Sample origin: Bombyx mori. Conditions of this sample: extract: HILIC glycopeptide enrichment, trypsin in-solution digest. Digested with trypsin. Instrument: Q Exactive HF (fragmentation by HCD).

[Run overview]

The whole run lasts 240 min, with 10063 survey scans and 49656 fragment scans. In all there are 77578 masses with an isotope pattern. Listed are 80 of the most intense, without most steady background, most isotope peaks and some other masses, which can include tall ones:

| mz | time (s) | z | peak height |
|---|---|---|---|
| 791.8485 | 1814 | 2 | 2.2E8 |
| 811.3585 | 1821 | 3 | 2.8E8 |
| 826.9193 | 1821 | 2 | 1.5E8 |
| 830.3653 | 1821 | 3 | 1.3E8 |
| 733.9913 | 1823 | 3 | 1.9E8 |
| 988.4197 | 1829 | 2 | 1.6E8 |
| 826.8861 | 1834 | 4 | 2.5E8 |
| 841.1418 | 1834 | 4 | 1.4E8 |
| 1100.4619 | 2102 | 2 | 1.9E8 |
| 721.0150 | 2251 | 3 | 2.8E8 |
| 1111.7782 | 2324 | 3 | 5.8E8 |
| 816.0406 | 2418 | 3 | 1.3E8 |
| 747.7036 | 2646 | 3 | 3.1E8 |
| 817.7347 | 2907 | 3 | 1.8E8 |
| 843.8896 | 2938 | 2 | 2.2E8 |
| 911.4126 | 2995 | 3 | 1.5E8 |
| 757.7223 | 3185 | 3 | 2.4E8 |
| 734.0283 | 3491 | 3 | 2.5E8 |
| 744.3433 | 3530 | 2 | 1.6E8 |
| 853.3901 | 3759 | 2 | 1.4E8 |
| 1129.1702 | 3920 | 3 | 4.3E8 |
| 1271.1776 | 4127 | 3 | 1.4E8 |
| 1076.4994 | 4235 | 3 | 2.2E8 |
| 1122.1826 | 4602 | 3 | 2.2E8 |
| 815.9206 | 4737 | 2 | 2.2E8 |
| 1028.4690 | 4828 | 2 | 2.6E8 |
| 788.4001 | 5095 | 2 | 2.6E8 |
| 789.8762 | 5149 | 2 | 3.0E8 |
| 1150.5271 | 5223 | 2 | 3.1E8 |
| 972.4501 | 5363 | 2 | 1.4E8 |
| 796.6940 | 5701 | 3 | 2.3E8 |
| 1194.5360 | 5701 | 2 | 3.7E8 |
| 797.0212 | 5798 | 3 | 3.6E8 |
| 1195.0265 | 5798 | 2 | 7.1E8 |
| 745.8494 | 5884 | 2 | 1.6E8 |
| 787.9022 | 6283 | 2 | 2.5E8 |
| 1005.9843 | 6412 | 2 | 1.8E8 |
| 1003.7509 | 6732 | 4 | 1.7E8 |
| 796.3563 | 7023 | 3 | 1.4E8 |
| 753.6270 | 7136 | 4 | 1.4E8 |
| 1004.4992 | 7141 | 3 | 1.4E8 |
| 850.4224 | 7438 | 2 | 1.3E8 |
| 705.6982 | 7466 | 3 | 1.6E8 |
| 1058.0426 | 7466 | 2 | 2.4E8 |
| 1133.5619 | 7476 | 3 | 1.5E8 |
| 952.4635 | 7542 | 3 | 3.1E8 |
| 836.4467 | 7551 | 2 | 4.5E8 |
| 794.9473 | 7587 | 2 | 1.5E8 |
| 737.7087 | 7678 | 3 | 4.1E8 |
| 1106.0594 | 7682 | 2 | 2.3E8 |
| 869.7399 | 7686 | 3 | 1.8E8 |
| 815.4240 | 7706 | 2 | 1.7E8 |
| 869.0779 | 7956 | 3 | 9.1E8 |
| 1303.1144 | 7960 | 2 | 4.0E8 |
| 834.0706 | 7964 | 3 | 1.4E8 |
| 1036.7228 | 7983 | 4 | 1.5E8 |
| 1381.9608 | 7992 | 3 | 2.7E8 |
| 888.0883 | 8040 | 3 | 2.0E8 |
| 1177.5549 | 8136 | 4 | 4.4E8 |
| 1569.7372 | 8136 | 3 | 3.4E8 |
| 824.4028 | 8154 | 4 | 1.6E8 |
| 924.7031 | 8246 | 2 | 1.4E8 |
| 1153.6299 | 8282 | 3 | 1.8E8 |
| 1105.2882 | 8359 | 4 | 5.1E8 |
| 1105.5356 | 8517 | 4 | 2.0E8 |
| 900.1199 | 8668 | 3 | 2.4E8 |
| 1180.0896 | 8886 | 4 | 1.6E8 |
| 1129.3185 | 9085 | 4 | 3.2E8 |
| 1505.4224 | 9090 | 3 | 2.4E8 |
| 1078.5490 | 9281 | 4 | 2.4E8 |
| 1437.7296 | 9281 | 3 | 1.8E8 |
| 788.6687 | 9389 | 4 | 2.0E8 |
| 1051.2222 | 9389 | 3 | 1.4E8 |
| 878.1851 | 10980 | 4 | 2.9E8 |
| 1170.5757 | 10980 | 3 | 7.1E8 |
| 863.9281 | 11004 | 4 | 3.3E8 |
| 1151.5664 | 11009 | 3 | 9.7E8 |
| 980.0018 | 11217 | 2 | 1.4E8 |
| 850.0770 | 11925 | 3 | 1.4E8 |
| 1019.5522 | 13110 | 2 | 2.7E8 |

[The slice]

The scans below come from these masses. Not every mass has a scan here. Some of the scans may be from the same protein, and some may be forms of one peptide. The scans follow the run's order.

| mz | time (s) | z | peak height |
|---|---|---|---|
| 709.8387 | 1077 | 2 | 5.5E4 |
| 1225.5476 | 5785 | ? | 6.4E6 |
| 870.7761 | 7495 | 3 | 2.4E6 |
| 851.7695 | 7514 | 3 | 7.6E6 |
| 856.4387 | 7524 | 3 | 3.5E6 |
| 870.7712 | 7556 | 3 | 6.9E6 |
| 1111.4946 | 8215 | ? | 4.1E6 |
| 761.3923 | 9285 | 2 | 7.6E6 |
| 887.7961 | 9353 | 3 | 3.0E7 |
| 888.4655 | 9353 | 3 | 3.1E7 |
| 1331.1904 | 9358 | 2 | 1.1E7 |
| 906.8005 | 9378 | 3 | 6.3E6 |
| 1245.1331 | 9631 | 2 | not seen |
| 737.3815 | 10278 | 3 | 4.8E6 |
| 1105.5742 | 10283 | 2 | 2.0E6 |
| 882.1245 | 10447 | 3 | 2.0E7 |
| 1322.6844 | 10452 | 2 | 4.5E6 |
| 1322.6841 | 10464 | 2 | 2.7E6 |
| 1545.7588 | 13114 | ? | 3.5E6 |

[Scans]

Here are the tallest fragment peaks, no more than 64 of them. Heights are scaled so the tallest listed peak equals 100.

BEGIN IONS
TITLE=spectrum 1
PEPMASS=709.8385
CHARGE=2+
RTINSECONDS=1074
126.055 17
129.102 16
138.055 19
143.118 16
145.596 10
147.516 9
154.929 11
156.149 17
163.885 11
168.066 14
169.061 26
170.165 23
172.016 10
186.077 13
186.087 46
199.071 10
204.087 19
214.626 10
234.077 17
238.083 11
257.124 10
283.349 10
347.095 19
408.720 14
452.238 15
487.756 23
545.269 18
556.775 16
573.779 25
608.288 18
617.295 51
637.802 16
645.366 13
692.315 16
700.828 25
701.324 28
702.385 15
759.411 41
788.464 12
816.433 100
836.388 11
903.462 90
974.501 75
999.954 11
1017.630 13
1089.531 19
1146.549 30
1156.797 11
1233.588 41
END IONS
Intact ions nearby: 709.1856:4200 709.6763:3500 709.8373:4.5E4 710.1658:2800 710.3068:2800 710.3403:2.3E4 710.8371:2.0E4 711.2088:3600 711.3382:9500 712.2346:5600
Possible peptides:
1. GQSGDASGGAGGKGAGGK (0.90)
Protein: Myosin heavy chain, muscle (A0A8R2QYX1)
Ions assigned: y1-H2O at 129.102, b2-NH3 at 169.061, b2 at 186.087, y11++ at 408.720, y12++ at 452.238, y13++ at 487.756, y14++ at 545.269, y15++ at 573.779, y16-H2O++ at 608.288, y16++ at 617.295, precursor-H2O++ at 700.828, precursor-NH3++ at 701.324, y9 at 702.385, y10 at 759.411, y11 at 816.433, y12 at 903.462, y13 at 974.501, y14 at 1089.531, y15 at 1146.549, y16 at 1233.588

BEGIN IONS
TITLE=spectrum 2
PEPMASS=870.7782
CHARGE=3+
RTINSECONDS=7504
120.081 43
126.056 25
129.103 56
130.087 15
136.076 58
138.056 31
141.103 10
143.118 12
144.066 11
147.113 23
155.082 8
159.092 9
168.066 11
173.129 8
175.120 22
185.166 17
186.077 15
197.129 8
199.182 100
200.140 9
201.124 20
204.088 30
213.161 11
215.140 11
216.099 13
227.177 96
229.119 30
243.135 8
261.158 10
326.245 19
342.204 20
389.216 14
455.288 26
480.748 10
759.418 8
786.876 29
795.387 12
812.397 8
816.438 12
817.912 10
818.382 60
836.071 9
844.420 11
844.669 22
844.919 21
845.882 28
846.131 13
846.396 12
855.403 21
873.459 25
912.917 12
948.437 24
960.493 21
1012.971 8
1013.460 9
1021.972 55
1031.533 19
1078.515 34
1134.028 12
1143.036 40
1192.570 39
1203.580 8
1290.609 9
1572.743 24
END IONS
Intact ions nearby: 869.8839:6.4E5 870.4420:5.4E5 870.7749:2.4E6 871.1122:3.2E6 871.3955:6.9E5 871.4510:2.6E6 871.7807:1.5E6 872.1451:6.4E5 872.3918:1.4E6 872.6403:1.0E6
Possible peptides:
1. LLVEIFADHPGQSGDASGGAGGK(cam)GAGGK (0.70)
Protein: Myosin heavy chain, muscle (A0A8R2QYX1), if the peptide is right
Ions assigned: imm(F) at 120.081, y1-H2O at 129.103, y1-NH3 at 130.087, y1 at 147.113, internal-PG at 155.082, internal-LV-CO at 185.166, a2 at 199.182, internal-VE-CO at 201.124, internal-LV at 213.161, internal-EI-CO at 215.140, internal-QS at 216.099, b2 at 227.177, internal-VE at 229.119, internal-EI at 243.135, y3 at 261.158, b3 at 326.245, internal-LVE at 342.204, y5 at 389.216, b4 at 455.288, y12++ at 480.748, y9 at 759.418, y19++ at 786.876, y26+++ at 795.387, y10 at 816.438, y20-H2O++ at 846.396, y20++ at 855.403, y11 at 873.459, y21++ at 912.917, y22++ at 948.437, y12 at 960.493, y23-H2O++ at 1012.971, y23-NH3++ at 1013.460, y23++ at 1021.972, y13 at 1031.533, y24++ at 1078.515, y25-H2O++ at 1134.028, y25++ at 1143.036, y26++ at 1192.570, y15 at 1203.580, y16 at 1290.609, y19 at 1572.743

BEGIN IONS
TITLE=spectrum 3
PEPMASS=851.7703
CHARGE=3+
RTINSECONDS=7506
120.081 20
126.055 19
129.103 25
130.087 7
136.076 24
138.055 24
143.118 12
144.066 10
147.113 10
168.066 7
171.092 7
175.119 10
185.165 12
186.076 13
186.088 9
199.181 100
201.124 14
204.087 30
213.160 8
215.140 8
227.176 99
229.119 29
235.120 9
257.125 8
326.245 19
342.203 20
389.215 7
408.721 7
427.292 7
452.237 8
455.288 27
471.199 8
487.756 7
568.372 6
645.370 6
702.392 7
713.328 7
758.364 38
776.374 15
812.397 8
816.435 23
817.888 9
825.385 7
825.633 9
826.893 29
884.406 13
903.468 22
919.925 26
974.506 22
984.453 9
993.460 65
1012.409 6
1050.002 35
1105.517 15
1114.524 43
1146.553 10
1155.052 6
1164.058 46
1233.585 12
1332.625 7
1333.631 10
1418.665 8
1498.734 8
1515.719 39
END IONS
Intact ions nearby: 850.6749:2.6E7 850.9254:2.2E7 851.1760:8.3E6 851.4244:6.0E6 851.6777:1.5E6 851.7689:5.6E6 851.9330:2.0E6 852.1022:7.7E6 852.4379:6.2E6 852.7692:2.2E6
Against scan 1, the neutral mass is about 1134.63 Da heavier. Recurring here: scan 1's y11, y11++, y12, y12++, y13, y13++, y15 and y16.
Possible peptides:
1. LLVEIFADHPGQSGDASGGAGGKGAGGK (0.99)
Protein: Myosin heavy chain, muscle (A0A8R2QYX1)
Ions assigned: imm(F) at 120.081, y1-H2O at 129.103, y1-NH3 at 130.087, y1 at 147.113, internal-LV-CO at 185.165, internal-GQ at 186.088, a2 at 199.181, internal-VE-CO at 201.124, internal-LV at 213.160, b2 at 227.176, internal-VE at 229.119, internal-HP at 235.120, b3 at 326.245, internal-LVE at 342.203, y5 at 389.215, y11++ at 408.721, a4 at 427.292, y12++ at 452.237, b4 at 455.288, internal-FADH at 471.199, y13++ at 487.756, b5 at 568.372, y9 at 702.392, y19++ at 758.364, y26+++ at 776.374, y11 at 816.435, y20-H2O++ at 817.888, y20++ at 826.893, y21++ at 884.406, y12 at 903.468, y22++ at 919.925, y13 at 974.506, y23-H2O++ at 984.453, y23++ at 993.460, y24++ at 1050.002, y25-H2O++ at 1105.517, y25++ at 1114.524, y15 at 1146.553, y26-H2O++ at 1155.052, y26++ at 1164.058, y16 at 1233.585, y18 at 1418.665, y19 at 1515.719

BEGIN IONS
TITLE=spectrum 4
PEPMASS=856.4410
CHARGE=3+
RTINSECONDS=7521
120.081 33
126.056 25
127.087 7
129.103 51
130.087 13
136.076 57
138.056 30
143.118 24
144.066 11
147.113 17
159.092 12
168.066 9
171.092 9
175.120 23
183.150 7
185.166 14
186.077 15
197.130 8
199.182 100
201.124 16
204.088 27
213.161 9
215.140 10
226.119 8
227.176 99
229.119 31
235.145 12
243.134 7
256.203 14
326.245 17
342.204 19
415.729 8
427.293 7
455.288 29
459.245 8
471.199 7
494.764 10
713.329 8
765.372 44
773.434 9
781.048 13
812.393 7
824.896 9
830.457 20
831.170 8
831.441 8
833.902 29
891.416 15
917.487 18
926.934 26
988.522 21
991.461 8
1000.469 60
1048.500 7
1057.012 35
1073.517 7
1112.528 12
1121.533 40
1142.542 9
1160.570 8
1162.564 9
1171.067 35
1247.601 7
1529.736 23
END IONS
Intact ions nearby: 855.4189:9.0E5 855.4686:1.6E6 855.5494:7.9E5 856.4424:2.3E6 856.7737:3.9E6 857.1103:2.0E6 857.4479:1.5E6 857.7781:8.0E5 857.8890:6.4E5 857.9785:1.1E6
Against scan 3, the neutral mass is about 14.01 Da heavier. The peaks in common include that scan's b2, b3, b4 and y1. Moved by the same mass, divided by the ion's charge: that scan's y11 to 830.457, y11++ to 415.729, y12 to 917.487, y12++ to 459.245, y13 to 988.522.
Possible peptides:
1. LLVEIFADHPGQSGDASGGAGGK(me)GAGGK (0.75)
Protein: Myosin heavy chain, muscle (A0A8R2QYX1), if the peptide is right
Ions assigned: imm(F) at 120.081, y1-H2O at 129.103, y1-NH3 at 130.087, y1 at 147.113, internal-LV-CO at 185.166, a2 at 199.182, internal-VE-CO at 201.124, internal-LV at 213.161, internal-EI-CO at 215.140, b2 at 227.176, internal-VE at 229.119, internal-EI at 243.134, b3 at 326.245, internal-LVE at 342.204, y11++ at 415.729, a4 at 427.293, b4 at 455.288, y12++ at 459.245, internal-FADH at 471.199, y13++ at 494.764, y19++ at 765.372, y10 at 773.434, y26+++ at 781.048, y20-H2O++ at 824.896, y11 at 830.457, y20++ at 833.902, y21++ at 891.416, y12 at 917.487, y22++ at 926.934, y13 at 988.522, y23-H2O++ at 991.461, y23++ at 1000.469, y24-NH3++ at 1048.500, y24++ at 1057.012, y25-H2O++ at 1112.528, y25++ at 1121.533, y15 at 1160.570, y26-NH3++ at 1162.564, y26++ at 1171.067, y16 at 1247.601, y19 at 1529.736

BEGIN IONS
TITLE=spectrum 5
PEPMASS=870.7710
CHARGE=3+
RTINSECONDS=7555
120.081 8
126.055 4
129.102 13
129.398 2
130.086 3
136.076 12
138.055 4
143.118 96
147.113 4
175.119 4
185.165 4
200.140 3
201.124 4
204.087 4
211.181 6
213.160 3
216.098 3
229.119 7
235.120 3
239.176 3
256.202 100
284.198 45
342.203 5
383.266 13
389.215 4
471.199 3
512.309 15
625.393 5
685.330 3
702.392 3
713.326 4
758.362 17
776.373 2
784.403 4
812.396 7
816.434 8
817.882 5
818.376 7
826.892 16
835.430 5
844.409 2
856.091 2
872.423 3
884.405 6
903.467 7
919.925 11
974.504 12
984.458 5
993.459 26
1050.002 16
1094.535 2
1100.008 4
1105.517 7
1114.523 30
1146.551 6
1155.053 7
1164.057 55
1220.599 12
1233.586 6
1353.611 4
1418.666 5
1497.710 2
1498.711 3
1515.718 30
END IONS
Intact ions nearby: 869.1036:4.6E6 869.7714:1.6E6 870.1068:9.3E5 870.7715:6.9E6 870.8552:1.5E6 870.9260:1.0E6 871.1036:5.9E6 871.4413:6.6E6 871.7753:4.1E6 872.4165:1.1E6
Relative to scan 3, the neutral mass is about 57.00 Da heavier. The peaks in common include that scan's y20++, y21++, y22++, y23++, y24++, y25++, y26++ and y26+++.
Possible peptides:
1. (cam)-LLVEIFADHPGQSGDASGGAGGKGAGGK (0.80)
Protein: Myosin heavy chain, muscle (A0A8R2QYX1), if the peptide is right
Ions assigned: imm(F) at 120.081, y1-H2O at 129.102, y1-NH3 at 130.086, a1 at 143.118, y1 at 147.113, internal-LV-CO at 185.165, internal-VE-CO at 201.124, internal-LV at 213.160, internal-QS at 216.098, internal-VE at 229.119, internal-HP at 235.120, a2 at 256.202, b2 at 284.198, internal-LVE at 342.203, b3 at 383.266, y5 at 389.215, internal-FADH at 471.199, b4 at 512.309, b5 at 625.393, y9 at 702.392, y19++ at 758.362, y26+++ at 776.373, y11 at 816.434, y20-H2O++ at 817.882, y20-NH3++ at 818.376, y20++ at 826.892, y21++ at 884.405, y12 at 903.467, y22++ at 919.925, y13 at 974.504, y23-H2O++ at 984.458, y23++ at 993.459, y24++ at 1050.002, y25-H2O++ at 1105.517, y25++ at 1114.523, y15 at 1146.551, y26-H2O++ at 1155.053, y26++ at 1164.057, y27++ at 1220.599, y16 at 1233.586, y18 at 1418.666, y19-H2O at 1497.710, y19-H2O M+1 at 1498.711, y19 at 1515.718

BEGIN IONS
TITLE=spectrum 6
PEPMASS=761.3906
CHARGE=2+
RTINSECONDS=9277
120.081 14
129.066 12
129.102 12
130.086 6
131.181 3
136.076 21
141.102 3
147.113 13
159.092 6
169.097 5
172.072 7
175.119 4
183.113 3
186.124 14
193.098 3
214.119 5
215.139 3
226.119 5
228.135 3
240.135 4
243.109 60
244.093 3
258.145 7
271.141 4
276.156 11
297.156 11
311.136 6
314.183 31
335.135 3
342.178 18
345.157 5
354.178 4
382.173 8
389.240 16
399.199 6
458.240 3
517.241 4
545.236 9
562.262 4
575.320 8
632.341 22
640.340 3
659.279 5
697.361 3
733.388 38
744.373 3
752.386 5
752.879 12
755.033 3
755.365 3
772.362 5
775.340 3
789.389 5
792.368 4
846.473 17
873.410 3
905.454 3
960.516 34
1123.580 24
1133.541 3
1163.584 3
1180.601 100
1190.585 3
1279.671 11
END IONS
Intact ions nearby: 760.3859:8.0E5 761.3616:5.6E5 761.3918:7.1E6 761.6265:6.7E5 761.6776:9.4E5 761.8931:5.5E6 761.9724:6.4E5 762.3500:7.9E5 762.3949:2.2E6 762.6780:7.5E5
Possible peptides:
1. AGNVGYNITGWLEK (0.99)
Protein: Myosin heavy chain, muscle (A0A8R2QYX1)
Ions assigned: b2 at 129.066, y1-H2O at 129.102, y1-NH3 at 130.086, imm(Y) at 136.076, y1 at 147.113, imm(W) at 159.092, internal-GN at 172.072, internal-NV-CO at 186.124, internal-NV at 214.119, internal-IT at 215.139, internal-NI at 228.135, b3 at 243.109, y2-H2O at 258.145, internal-GNV at 271.141, y2 at 276.156, a4 at 314.183, internal-GYN at 335.135, b4 at 342.178, internal-TGW at 345.157, b5-NH3 at 382.173, y3 at 389.240, b5 at 399.199, internal-ITGW at 458.240, b6-NH3 at 545.236, b6 at 562.262, y4 at 575.320, y5 at 632.341, y11++ at 640.340, b7-NH3 at 659.279, y12++ at 697.361, y6 at 733.388, precursor-H2O++ at 752.386, precursor-NH3++ at 752.879, b8-NH3 at 772.362, b8 at 789.389, y7 at 846.473, b9-NH3 at 873.410, y8 at 960.516, y9 at 1123.580, b11 at 1133.541, y10-NH3 at 1163.584, y10 at 1180.601, y11 at 1279.671

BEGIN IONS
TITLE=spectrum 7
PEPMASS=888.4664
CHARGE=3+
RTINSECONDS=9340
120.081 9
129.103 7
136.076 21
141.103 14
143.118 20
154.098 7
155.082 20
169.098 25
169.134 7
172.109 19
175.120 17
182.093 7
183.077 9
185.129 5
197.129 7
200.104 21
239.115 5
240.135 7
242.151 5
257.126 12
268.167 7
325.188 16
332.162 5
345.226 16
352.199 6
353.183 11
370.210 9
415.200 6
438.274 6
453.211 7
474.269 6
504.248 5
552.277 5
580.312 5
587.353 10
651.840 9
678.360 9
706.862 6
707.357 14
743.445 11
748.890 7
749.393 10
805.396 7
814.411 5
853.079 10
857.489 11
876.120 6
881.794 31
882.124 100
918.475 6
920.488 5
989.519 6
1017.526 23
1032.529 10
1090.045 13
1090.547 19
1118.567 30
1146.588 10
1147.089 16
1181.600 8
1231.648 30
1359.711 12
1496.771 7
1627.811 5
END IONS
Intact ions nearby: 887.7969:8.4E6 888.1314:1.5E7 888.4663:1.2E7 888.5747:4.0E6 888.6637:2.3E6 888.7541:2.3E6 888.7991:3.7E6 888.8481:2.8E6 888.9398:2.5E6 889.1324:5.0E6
Possible peptides:
1. QAGLIDSHLVMHQLTC(cam)NGVLEGIR at M+2 (0.99)
Protein: Myosin heavy chain, muscle (A0A8R2QYX1)
Ions assigned: a2 at 172.109, y1 at 175.120, b2-H2O at 182.093, b2-NH3 at 183.077, b2 at 200.104, b3-H2O at 239.115, internal-QL at 242.151, b3 at 257.126, y3 at 345.226, b4-H2O at 352.199, b4-NH3 at 353.183, b4 at 370.210, internal-IDSH at 453.211, y4 at 474.269, b6-H2O at 580.312, y5 at 587.353, b12++ at 651.840, b13-H2O++ at 706.862, b13-NH3++ at 707.357, y7 at 743.445, y13++ at 748.890, y13++ M+1 at 749.393, y14++ at 814.411, y8 at 857.489, precursor-H2O+++ at 881.794, precursor-NH3+++ at 882.124, b9-NH3 at 918.475, y16++ at 920.488, y9 at 1017.526, y18++ at 1032.529, y19++ at 1090.045, y19++ M+1 at 1090.547, y10 at 1118.567, y20++ at 1146.588, y20++ M+1 at 1147.089, y11 at 1231.648, y12 at 1359.711, y13 at 1496.771, y14 at 1627.811

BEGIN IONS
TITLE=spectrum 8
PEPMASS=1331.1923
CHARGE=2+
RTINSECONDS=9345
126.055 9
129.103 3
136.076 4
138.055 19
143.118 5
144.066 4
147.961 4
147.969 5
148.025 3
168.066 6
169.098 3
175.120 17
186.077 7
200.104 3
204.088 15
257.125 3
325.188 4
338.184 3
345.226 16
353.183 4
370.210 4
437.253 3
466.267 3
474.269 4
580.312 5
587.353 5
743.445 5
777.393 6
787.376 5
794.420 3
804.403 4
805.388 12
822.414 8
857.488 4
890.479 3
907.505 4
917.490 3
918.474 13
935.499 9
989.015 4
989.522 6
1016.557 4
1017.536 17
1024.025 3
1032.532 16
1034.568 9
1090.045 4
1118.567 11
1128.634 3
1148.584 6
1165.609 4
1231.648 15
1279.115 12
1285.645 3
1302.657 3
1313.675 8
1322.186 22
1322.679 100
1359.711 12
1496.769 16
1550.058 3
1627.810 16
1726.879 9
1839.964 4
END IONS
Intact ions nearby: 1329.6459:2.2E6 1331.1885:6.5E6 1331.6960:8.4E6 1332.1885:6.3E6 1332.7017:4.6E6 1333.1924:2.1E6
Possible peptides:
1. QAGLIDSHLVMHQLTC(cam)NGVLEGIR (0.99)
Protein: Myosin heavy chain, muscle (A0A8R2QYX1)
Ions assigned: y1 at 175.120, b2 at 200.104, b3 at 257.125, internal-SHL at 338.184, y3 at 345.226, b4-NH3 at 353.183, b4 at 370.210, internal-SHLV at 437.253, b5-NH3 at 466.267, y4 at 474.269, b6-H2O at 580.312, y5 at 587.353, y7 at 743.445, a8 at 794.420, b8-H2O at 804.403, b8-NH3 at 805.388, b8 at 822.414, y8 at 857.488, a9 at 907.505, b9-H2O at 917.490, b9-NH3 at 918.474, b9 at 935.499, y17++ at 989.015, y17++ M+1 at 989.522, b10-H2O at 1016.557, b10-NH3 at 1017.536, y18-NH3++ at 1024.025, y18++ at 1032.532, b10 at 1034.568, y19++ at 1090.045, y10 at 1118.567, b11-NH3 at 1148.584, b11 at 1165.609, y11 at 1231.648, b12-NH3 at 1285.645, b12 at 1302.657, precursor-H2O++ at 1322.186, precursor-NH3++ at 1322.679, y12 at 1359.711, y13 at 1496.769, y14 at 1627.810, y15 at 1726.879, y16 at 1839.964

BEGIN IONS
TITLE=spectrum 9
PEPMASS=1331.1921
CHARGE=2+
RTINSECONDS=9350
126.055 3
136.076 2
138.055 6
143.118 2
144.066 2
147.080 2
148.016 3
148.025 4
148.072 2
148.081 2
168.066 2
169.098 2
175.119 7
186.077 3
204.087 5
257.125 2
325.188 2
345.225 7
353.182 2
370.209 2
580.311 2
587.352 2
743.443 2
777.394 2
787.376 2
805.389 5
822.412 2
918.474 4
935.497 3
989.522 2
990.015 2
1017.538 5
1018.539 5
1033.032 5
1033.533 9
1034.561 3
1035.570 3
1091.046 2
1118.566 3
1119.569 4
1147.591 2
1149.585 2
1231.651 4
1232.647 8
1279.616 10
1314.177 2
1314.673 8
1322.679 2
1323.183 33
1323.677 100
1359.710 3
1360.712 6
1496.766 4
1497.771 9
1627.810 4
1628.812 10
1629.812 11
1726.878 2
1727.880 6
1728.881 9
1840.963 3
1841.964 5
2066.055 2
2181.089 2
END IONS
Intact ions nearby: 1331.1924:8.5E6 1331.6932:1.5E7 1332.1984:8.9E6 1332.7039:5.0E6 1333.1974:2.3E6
Same precursor as scan 8 and at about the same time. The peaks in common include that scan's y5, y7, y10, y11, y12, y13, y14 and y15.
Possible peptides:
1. QAGLIDSHLVMHQLTC(cam)NGVLEGIR (0.99)
Protein: Myosin heavy chain, muscle (A0A8R2QYX1)
Ions assigned: y1 at 175.119, b3 at 257.125, y3 at 345.225, b4-NH3 at 353.182, b4 at 370.209, b6-H2O at 580.311, y5 at 587.352, y7 at 743.443, b8-NH3 at 805.389, b8 at 822.412, b9-NH3 at 918.474, b9 at 935.497, b10-NH3 at 1017.538, b10-NH3 M+1 at 1018.539, b10 at 1034.561, b10 M+1 at 1035.570, y10 at 1118.566, y10 M+1 at 1119.569, b11-H2O at 1147.591, y11 at 1231.651, precursor-NH3++ at 1322.679, y12 at 1359.710, y12 M+1 at 1360.712, y13 at 1496.766, y14 at 1627.810, y15 at 1726.878

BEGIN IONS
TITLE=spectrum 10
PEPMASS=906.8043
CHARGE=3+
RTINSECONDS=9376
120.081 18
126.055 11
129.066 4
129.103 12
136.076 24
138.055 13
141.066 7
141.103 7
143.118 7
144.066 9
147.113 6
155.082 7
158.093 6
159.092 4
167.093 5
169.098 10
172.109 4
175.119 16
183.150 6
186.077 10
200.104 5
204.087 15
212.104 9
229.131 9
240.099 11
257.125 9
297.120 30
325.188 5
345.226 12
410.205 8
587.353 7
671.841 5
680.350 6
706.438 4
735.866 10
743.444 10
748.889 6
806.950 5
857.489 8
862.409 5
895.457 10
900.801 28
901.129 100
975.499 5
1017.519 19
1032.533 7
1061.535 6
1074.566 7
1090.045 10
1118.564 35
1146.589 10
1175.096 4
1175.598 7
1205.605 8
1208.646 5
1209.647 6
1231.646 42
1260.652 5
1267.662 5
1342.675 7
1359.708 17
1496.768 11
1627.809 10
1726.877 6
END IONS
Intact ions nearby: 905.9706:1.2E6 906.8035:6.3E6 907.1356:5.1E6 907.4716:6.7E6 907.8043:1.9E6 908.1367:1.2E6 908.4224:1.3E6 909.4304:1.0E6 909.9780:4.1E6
Possible peptides: unassigned

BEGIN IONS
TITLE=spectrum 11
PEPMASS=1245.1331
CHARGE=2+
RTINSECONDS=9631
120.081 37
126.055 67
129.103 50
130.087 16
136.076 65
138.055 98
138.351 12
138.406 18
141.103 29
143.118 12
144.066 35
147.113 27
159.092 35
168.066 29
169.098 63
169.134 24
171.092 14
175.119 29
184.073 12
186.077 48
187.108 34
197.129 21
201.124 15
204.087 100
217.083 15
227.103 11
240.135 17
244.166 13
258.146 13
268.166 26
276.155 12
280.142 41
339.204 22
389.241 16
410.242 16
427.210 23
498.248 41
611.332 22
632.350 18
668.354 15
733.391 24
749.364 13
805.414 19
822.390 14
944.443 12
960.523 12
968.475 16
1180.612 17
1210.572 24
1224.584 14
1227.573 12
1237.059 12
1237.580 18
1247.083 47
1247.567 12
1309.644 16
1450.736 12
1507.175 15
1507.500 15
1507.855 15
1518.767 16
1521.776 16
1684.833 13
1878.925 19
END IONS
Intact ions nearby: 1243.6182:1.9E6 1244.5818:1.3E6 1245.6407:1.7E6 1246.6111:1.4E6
Relative to scan 6, this peptide measures about 967.48 Da heavier. Shared peaks include scan 6's y1, y2, y3, y6, y8 and y10. Shifted by that mass: that scan's b3 to 1210.572 (b12 here), b4 to 1309.644 (b13 here).
Possible peptides:
1. AAHFAIGHYAGNVGYNITGWLEK (0.99)
Protein: Myosin heavy chain, muscle (A0A8R2QYX1)
Ions assigned: imm(F) at 120.081, y1-H2O at 129.103, y1-NH3 at 130.087, imm(Y) at 136.076, y1 at 147.113, imm(W) at 159.092, y2-H2O at 258.146, y2 at 276.155, b3 at 280.142, y3 at 389.241, b4 at 427.210, b5 at 498.248, b6 at 611.332, b7 at 668.354, y6 at 733.391, b8 at 805.414, b16++ at 822.390, y8 at 960.523, b9 at 968.475, y10 at 1180.612, b12 at 1210.572, b13 at 1309.644, y13 at 1450.736, y14 at 1521.776, y15 at 1684.833, y17 at 1878.925

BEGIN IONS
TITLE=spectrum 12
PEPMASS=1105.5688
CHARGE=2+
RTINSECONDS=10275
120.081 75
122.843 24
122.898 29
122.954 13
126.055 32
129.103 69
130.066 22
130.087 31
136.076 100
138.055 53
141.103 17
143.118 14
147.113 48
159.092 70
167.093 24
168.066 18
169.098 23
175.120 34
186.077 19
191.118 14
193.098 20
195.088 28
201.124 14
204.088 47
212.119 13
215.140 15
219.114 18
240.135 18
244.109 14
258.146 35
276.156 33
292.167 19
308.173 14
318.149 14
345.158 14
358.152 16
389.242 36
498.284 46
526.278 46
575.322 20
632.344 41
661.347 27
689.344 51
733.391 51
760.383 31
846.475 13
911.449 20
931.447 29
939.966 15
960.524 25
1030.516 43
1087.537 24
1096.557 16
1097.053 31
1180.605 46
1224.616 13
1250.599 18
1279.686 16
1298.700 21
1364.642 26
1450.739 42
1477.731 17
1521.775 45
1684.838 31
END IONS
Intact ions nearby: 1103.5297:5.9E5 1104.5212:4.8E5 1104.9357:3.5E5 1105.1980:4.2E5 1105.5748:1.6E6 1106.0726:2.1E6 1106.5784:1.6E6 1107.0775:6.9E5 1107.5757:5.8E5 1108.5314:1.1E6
Against scan 11, the neutral mass is about 279.13 Da lighter. Recurring here: that scan's y2, y3, y6, y8, y10, y13, y14 and y15. Moved by the same mass: scan 11's b5 to 219.114 (b2 here), b8 to 526.278 (b5 here), b9 to 689.344 (b6 here), b12 to 931.447 (b9 here), b13 to 1030.516 (b10 here).
Possible peptides:
1. FAIGHYAGNVGYNITGWLEK (0.99)
Protein: Myosin heavy chain, muscle (A0A8R2QYX1)
Ions assigned: imm(F) at 120.081, y1-H2O at 129.103, y1-NH3 at 130.087, imm(Y) at 136.076, y1 at 147.113, imm(W) at 159.092, internal-GH-CO at 167.093, a2 at 191.118, internal-GH at 195.088, internal-IT at 215.140, b2 at 219.114, internal-GW at 244.109, y2-H2O at 258.146, y2 at 276.156, internal-IGH at 308.173, internal-TGW at 345.158, internal-GHY at 358.152, y3 at 389.242, a5 at 498.284, b5 at 526.278, y4 at 575.322, y5 at 632.344, a6 at 661.347, b6 at 689.344, y6 at 733.391, b7 at 760.383, y7 at 846.475, b17++ at 911.449, b9 at 931.447, y17++ at 939.966, y8 at 960.524, b10 at 1030.516, b11 at 1087.537, precursor-H2O++ at 1096.557, precursor-NH3++ at 1097.053, y10 at 1180.605, b12 at 1250.599, b13 at 1364.642, y13 at 1450.739, b14 at 1477.731, y14 at 1521.775, y15 at 1684.838

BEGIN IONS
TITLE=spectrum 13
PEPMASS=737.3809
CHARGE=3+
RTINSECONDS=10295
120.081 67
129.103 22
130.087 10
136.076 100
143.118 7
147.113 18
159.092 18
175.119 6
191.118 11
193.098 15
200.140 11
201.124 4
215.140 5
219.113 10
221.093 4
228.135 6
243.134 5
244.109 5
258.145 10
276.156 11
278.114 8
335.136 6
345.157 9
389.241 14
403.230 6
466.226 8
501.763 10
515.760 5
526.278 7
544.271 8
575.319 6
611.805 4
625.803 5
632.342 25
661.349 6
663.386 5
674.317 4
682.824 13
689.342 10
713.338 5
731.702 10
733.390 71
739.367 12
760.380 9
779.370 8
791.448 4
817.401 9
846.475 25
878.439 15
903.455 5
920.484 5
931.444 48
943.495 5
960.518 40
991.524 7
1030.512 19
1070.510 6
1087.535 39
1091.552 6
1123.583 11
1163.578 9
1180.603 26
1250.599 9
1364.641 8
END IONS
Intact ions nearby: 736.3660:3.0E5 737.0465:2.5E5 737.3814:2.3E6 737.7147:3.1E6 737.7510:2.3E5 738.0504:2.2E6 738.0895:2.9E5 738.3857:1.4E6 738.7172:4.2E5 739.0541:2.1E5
Same neutral mass as scan 12, at another charge and at about the same time. Shared peaks include scan 12's y2, y3, y4, y5, y6, y7, y8 and y10.
Possible peptides:
1. FAIGHYAGNVGYNITGWLEK (0.99)
Protein: Myosin heavy chain, muscle (A0A8R2QYX1)
Ions assigned: imm(F) at 120.081, y1-H2O at 129.103, y1-NH3 at 130.087, imm(Y) at 136.076, y1 at 147.113, imm(W) at 159.092, a2 at 191.118, internal-GY-CO at 193.098, internal-NI-CO at 200.140, internal-IT at 215.140, b2 at 219.113, internal-GY at 221.093, internal-NI at 228.135, internal-LE at 243.134, internal-GW at 244.109, y2-H2O at 258.145, y2 at 276.156, internal-YN at 278.114, internal-GYN at 335.136, internal-TGW at 345.157, y3 at 389.241, b9++ at 466.226, b10++ at 515.760, b5 at 526.278, b11++ at 544.271, y4 at 575.319, b12++ at 625.803, y5 at 632.342, a6 at 661.349, b13-NH3++ at 674.317, b13++ at 682.824, b6 at 689.342, precursor-NH3+++ at 731.702, y6 at 733.390, b14++ at 739.367, b7 at 760.380, b8 at 817.401, y7 at 846.475, a9 at 903.455, b9 at 931.444, y8-NH3 at 943.495, y8 at 960.518, b10 at 1030.512, b11-NH3 at 1070.510, b11 at 1087.535, y9 at 1123.583, y10-NH3 at 1163.578, y10 at 1180.603, b12 at 1250.599, b13 at 1364.641

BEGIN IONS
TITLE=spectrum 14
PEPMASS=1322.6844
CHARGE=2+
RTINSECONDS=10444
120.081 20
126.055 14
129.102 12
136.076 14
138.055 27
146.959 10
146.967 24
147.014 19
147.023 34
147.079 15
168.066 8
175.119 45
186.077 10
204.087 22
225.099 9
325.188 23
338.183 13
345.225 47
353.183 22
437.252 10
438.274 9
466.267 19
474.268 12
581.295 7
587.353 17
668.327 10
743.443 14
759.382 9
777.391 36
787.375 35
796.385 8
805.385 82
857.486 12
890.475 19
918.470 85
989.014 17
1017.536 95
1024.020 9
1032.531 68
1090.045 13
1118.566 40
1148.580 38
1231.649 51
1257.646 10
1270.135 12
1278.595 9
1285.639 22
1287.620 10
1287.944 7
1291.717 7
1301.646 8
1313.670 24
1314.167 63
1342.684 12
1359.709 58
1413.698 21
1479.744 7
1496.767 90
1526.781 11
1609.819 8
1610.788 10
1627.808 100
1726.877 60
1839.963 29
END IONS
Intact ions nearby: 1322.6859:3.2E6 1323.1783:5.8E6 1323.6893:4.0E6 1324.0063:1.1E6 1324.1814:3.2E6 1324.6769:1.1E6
Compared with scan 9, the neutral mass is about 17.02 Da lighter. The peaks in common include that scan's y3, y5, y7, y10, y11, y12, y13 and y15. Shifted by that mass: that scan's b8 to 805.385, b9 to 918.470, b10 to 1017.536.
Possible peptides:
1. (pyro)-QAGLIDSHLVMHQLTC(cam)NGVLEGIR (0.99)
Protein: Myosin heavy chain, muscle (A0A8R2QYX1)
Ions assigned: y1 at 175.119, internal-SH at 225.099, a4 at 325.188, internal-SHL at 338.183, y3 at 345.225, b4 at 353.183, internal-SHLV at 437.252, a5 at 438.274, b5 at 466.267, y4 at 474.268, b6 at 581.295, y5 at 587.353, b7 at 668.327, y7 at 743.443, a8 at 777.391, b8-H2O at 787.375, b8 at 805.385, y8 at 857.486, a9 at 890.475, b9 at 918.470, y17++ at 989.014, b10 at 1017.536, y18-NH3++ at 1024.020, y18++ at 1032.531, y19++ at 1090.045, y10 at 1118.566, b11 at 1148.580, y11 at 1231.649, a12 at 1257.646, b12 at 1285.639, precursor-H2O++ at 1313.670, precursor-NH3++ at 1314.167, y12-NH3 at 1342.684, y12 at 1359.709, b13 at 1413.698, y13-NH3 at 1479.744, y13 at 1496.767, b14 at 1526.781, b15-H2O at 1609.819, y15 at 1726.877, y16 at 1839.963

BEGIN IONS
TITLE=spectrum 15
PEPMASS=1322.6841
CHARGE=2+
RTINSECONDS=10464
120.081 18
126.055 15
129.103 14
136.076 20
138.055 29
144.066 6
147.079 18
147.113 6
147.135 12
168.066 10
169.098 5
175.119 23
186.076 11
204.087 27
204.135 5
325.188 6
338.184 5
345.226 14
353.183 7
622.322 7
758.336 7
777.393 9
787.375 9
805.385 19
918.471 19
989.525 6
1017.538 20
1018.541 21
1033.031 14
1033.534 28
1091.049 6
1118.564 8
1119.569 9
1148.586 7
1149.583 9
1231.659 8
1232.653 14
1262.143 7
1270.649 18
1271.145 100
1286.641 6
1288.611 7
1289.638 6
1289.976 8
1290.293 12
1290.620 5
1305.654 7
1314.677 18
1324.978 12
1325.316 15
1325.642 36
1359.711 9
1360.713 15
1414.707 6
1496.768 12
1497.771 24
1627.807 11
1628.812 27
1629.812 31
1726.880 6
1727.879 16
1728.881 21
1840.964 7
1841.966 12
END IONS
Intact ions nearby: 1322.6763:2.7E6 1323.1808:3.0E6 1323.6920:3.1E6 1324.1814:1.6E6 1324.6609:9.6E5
Same precursor as scan 14 and at about the same time. Shared peaks include that scan's b11, y1, y3, y10, y11, y12, y13 and y15.
Possible peptides:
1. (pyro)-QAGLIDSHLVMHQLTC(cam)NGVLEGIR (0.90)
Protein: Myosin heavy chain, muscle (A0A8R2QYX1)
Ions assigned: y1 at 175.119, a4 at 325.188, y3 at 345.226, b4 at 353.183, a8 at 777.393, b8-H2O at 787.375, b8 at 805.385, b9 at 918.471, b10 at 1017.538, b10 M+1 at 1018.541, y10 at 1118.564, y10 M+1 at 1119.569, b11 at 1148.586, b11 M+1 at 1149.583, y11 at 1231.659, y12 at 1359.711, y13 at 1496.768, y15 at 1726.880

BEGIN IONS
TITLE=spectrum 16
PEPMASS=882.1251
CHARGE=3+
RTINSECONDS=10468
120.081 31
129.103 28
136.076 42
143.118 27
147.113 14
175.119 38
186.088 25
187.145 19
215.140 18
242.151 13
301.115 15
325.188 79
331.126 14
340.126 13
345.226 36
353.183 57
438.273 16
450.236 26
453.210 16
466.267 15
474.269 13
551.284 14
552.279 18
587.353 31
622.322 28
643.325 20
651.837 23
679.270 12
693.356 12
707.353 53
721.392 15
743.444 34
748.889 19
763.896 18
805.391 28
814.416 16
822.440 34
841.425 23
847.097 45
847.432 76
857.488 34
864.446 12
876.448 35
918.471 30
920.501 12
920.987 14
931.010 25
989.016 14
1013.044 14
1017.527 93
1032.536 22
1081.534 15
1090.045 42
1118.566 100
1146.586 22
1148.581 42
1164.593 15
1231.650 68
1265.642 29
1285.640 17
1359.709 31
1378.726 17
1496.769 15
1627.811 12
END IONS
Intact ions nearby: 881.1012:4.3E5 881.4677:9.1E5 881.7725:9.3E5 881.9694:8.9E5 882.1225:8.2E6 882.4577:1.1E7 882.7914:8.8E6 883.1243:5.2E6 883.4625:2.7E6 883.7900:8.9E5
Same neutral mass as scan 15, in a different charge state and at about the same time. Shared peaks include that scan's b9, b11, y1, y3, y10, y11, y12 and y13.
Possible peptides:
1. (pyro)-QAGLIDSHLVMHQLTC(cam)NGVLEGIR (0.99)
Protein: Myosin heavy chain, muscle (A0A8R2QYX1)
Ions assigned: y1 at 175.119, internal-LT-CO at 187.145, internal-LT at 215.140, internal-QL at 242.151, a4 at 325.188, internal-DSH at 340.126, y3 at 345.226, b4 at 353.183, a5 at 438.273, internal-IDSH at 453.210, b5 at 466.267, y4 at 474.269, y5 at 587.353, b12++ at 643.325, b13++ at 707.353, y7 at 743.444, y13++ at 748.889, b14++ at 763.896, b8 at 805.391, b15++ at 814.416, y8 at 857.488, precursor-NH3+++ at 876.448, b9 at 918.471, y17++ at 989.016, y18++ at 1032.536, y19-NH3++ at 1081.534, y19++ at 1090.045, y10 at 1118.566, y20++ at 1146.586, b11 at 1148.581, y11 at 1231.650, b12 at 1285.640, y12 at 1359.709, y13 at 1496.769

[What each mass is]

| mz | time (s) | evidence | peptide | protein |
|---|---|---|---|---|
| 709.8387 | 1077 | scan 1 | GQSGDASGGAGGKGAGGK | Myosin heavy chain, muscle (A0A8R2QYX1) |
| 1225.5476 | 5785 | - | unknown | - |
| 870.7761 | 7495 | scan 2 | LLVEIFADHPGQSGDASGGAGGK(cam)GAGGK (uncertain) | Myosin heavy chain, muscle (A0A8R2QYX1), if the peptide is right |
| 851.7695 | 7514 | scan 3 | LLVEIFADHPGQSGDASGGAGGKGAGGK | Myosin heavy chain, muscle (A0A8R2QYX1) |
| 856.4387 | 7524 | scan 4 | LLVEIFADHPGQSGDASGGAGGK(me)GAGGK (uncertain) | Myosin heavy chain, muscle (A0A8R2QYX1), if the peptide is right |
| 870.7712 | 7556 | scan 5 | (cam)-LLVEIFADHPGQSGDASGGAGGKGAGGK (uncertain) | Myosin heavy chain, muscle (A0A8R2QYX1), if the peptide is right |
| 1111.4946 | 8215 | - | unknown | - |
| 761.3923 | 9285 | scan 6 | AGNVGYNITGWLEK | Myosin heavy chain, muscle (A0A8R2QYX1) |
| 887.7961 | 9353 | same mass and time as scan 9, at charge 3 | QAGLIDSHLVMHQLTC(cam)NGVLEGIR | Myosin heavy chain, muscle (A0A8R2QYX1) |
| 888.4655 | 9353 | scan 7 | QAGLIDSHLVMHQLTC(cam)NGVLEGIR at M+2 | Myosin heavy chain, muscle (A0A8R2QYX1) |
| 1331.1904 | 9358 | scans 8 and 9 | QAGLIDSHLVMHQLTC(cam)NGVLEGIR | Myosin heavy chain, muscle (A0A8R2QYX1) |
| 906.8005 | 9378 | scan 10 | unknown | - |
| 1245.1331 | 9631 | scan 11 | AAHFAIGHYAGNVGYNITGWLEK | Myosin heavy chain, muscle (A0A8R2QYX1) |
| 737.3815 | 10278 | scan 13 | FAIGHYAGNVGYNITGWLEK | Myosin heavy chain, muscle (A0A8R2QYX1) |
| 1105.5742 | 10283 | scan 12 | FAIGHYAGNVGYNITGWLEK | Myosin heavy chain, muscle (A0A8R2QYX1) |
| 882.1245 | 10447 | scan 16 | (pyro)-QAGLIDSHLVMHQLTC(cam)NGVLEGIR | Myosin heavy chain, muscle (A0A8R2QYX1) |
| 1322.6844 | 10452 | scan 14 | (pyro)-QAGLIDSHLVMHQLTC(cam)NGVLEGIR | Myosin heavy chain, muscle (A0A8R2QYX1) |
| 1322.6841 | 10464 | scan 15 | (pyro)-QAGLIDSHLVMHQLTC(cam)NGVLEGIR | Myosin heavy chain, muscle (A0A8R2QYX1) |
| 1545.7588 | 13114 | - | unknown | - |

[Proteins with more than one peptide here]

- Scans 1, 3, 6, 7, 8, 9, 11, 12, 13, 14, 15 and 16: 6 peptides of Myosin heavy chain, muscle (A0A8R2QYX1). These scans cover residues 575-597, 617-644 and 687-710 of its 1967 residues. Scans 2, 4 and 5 may belong here too.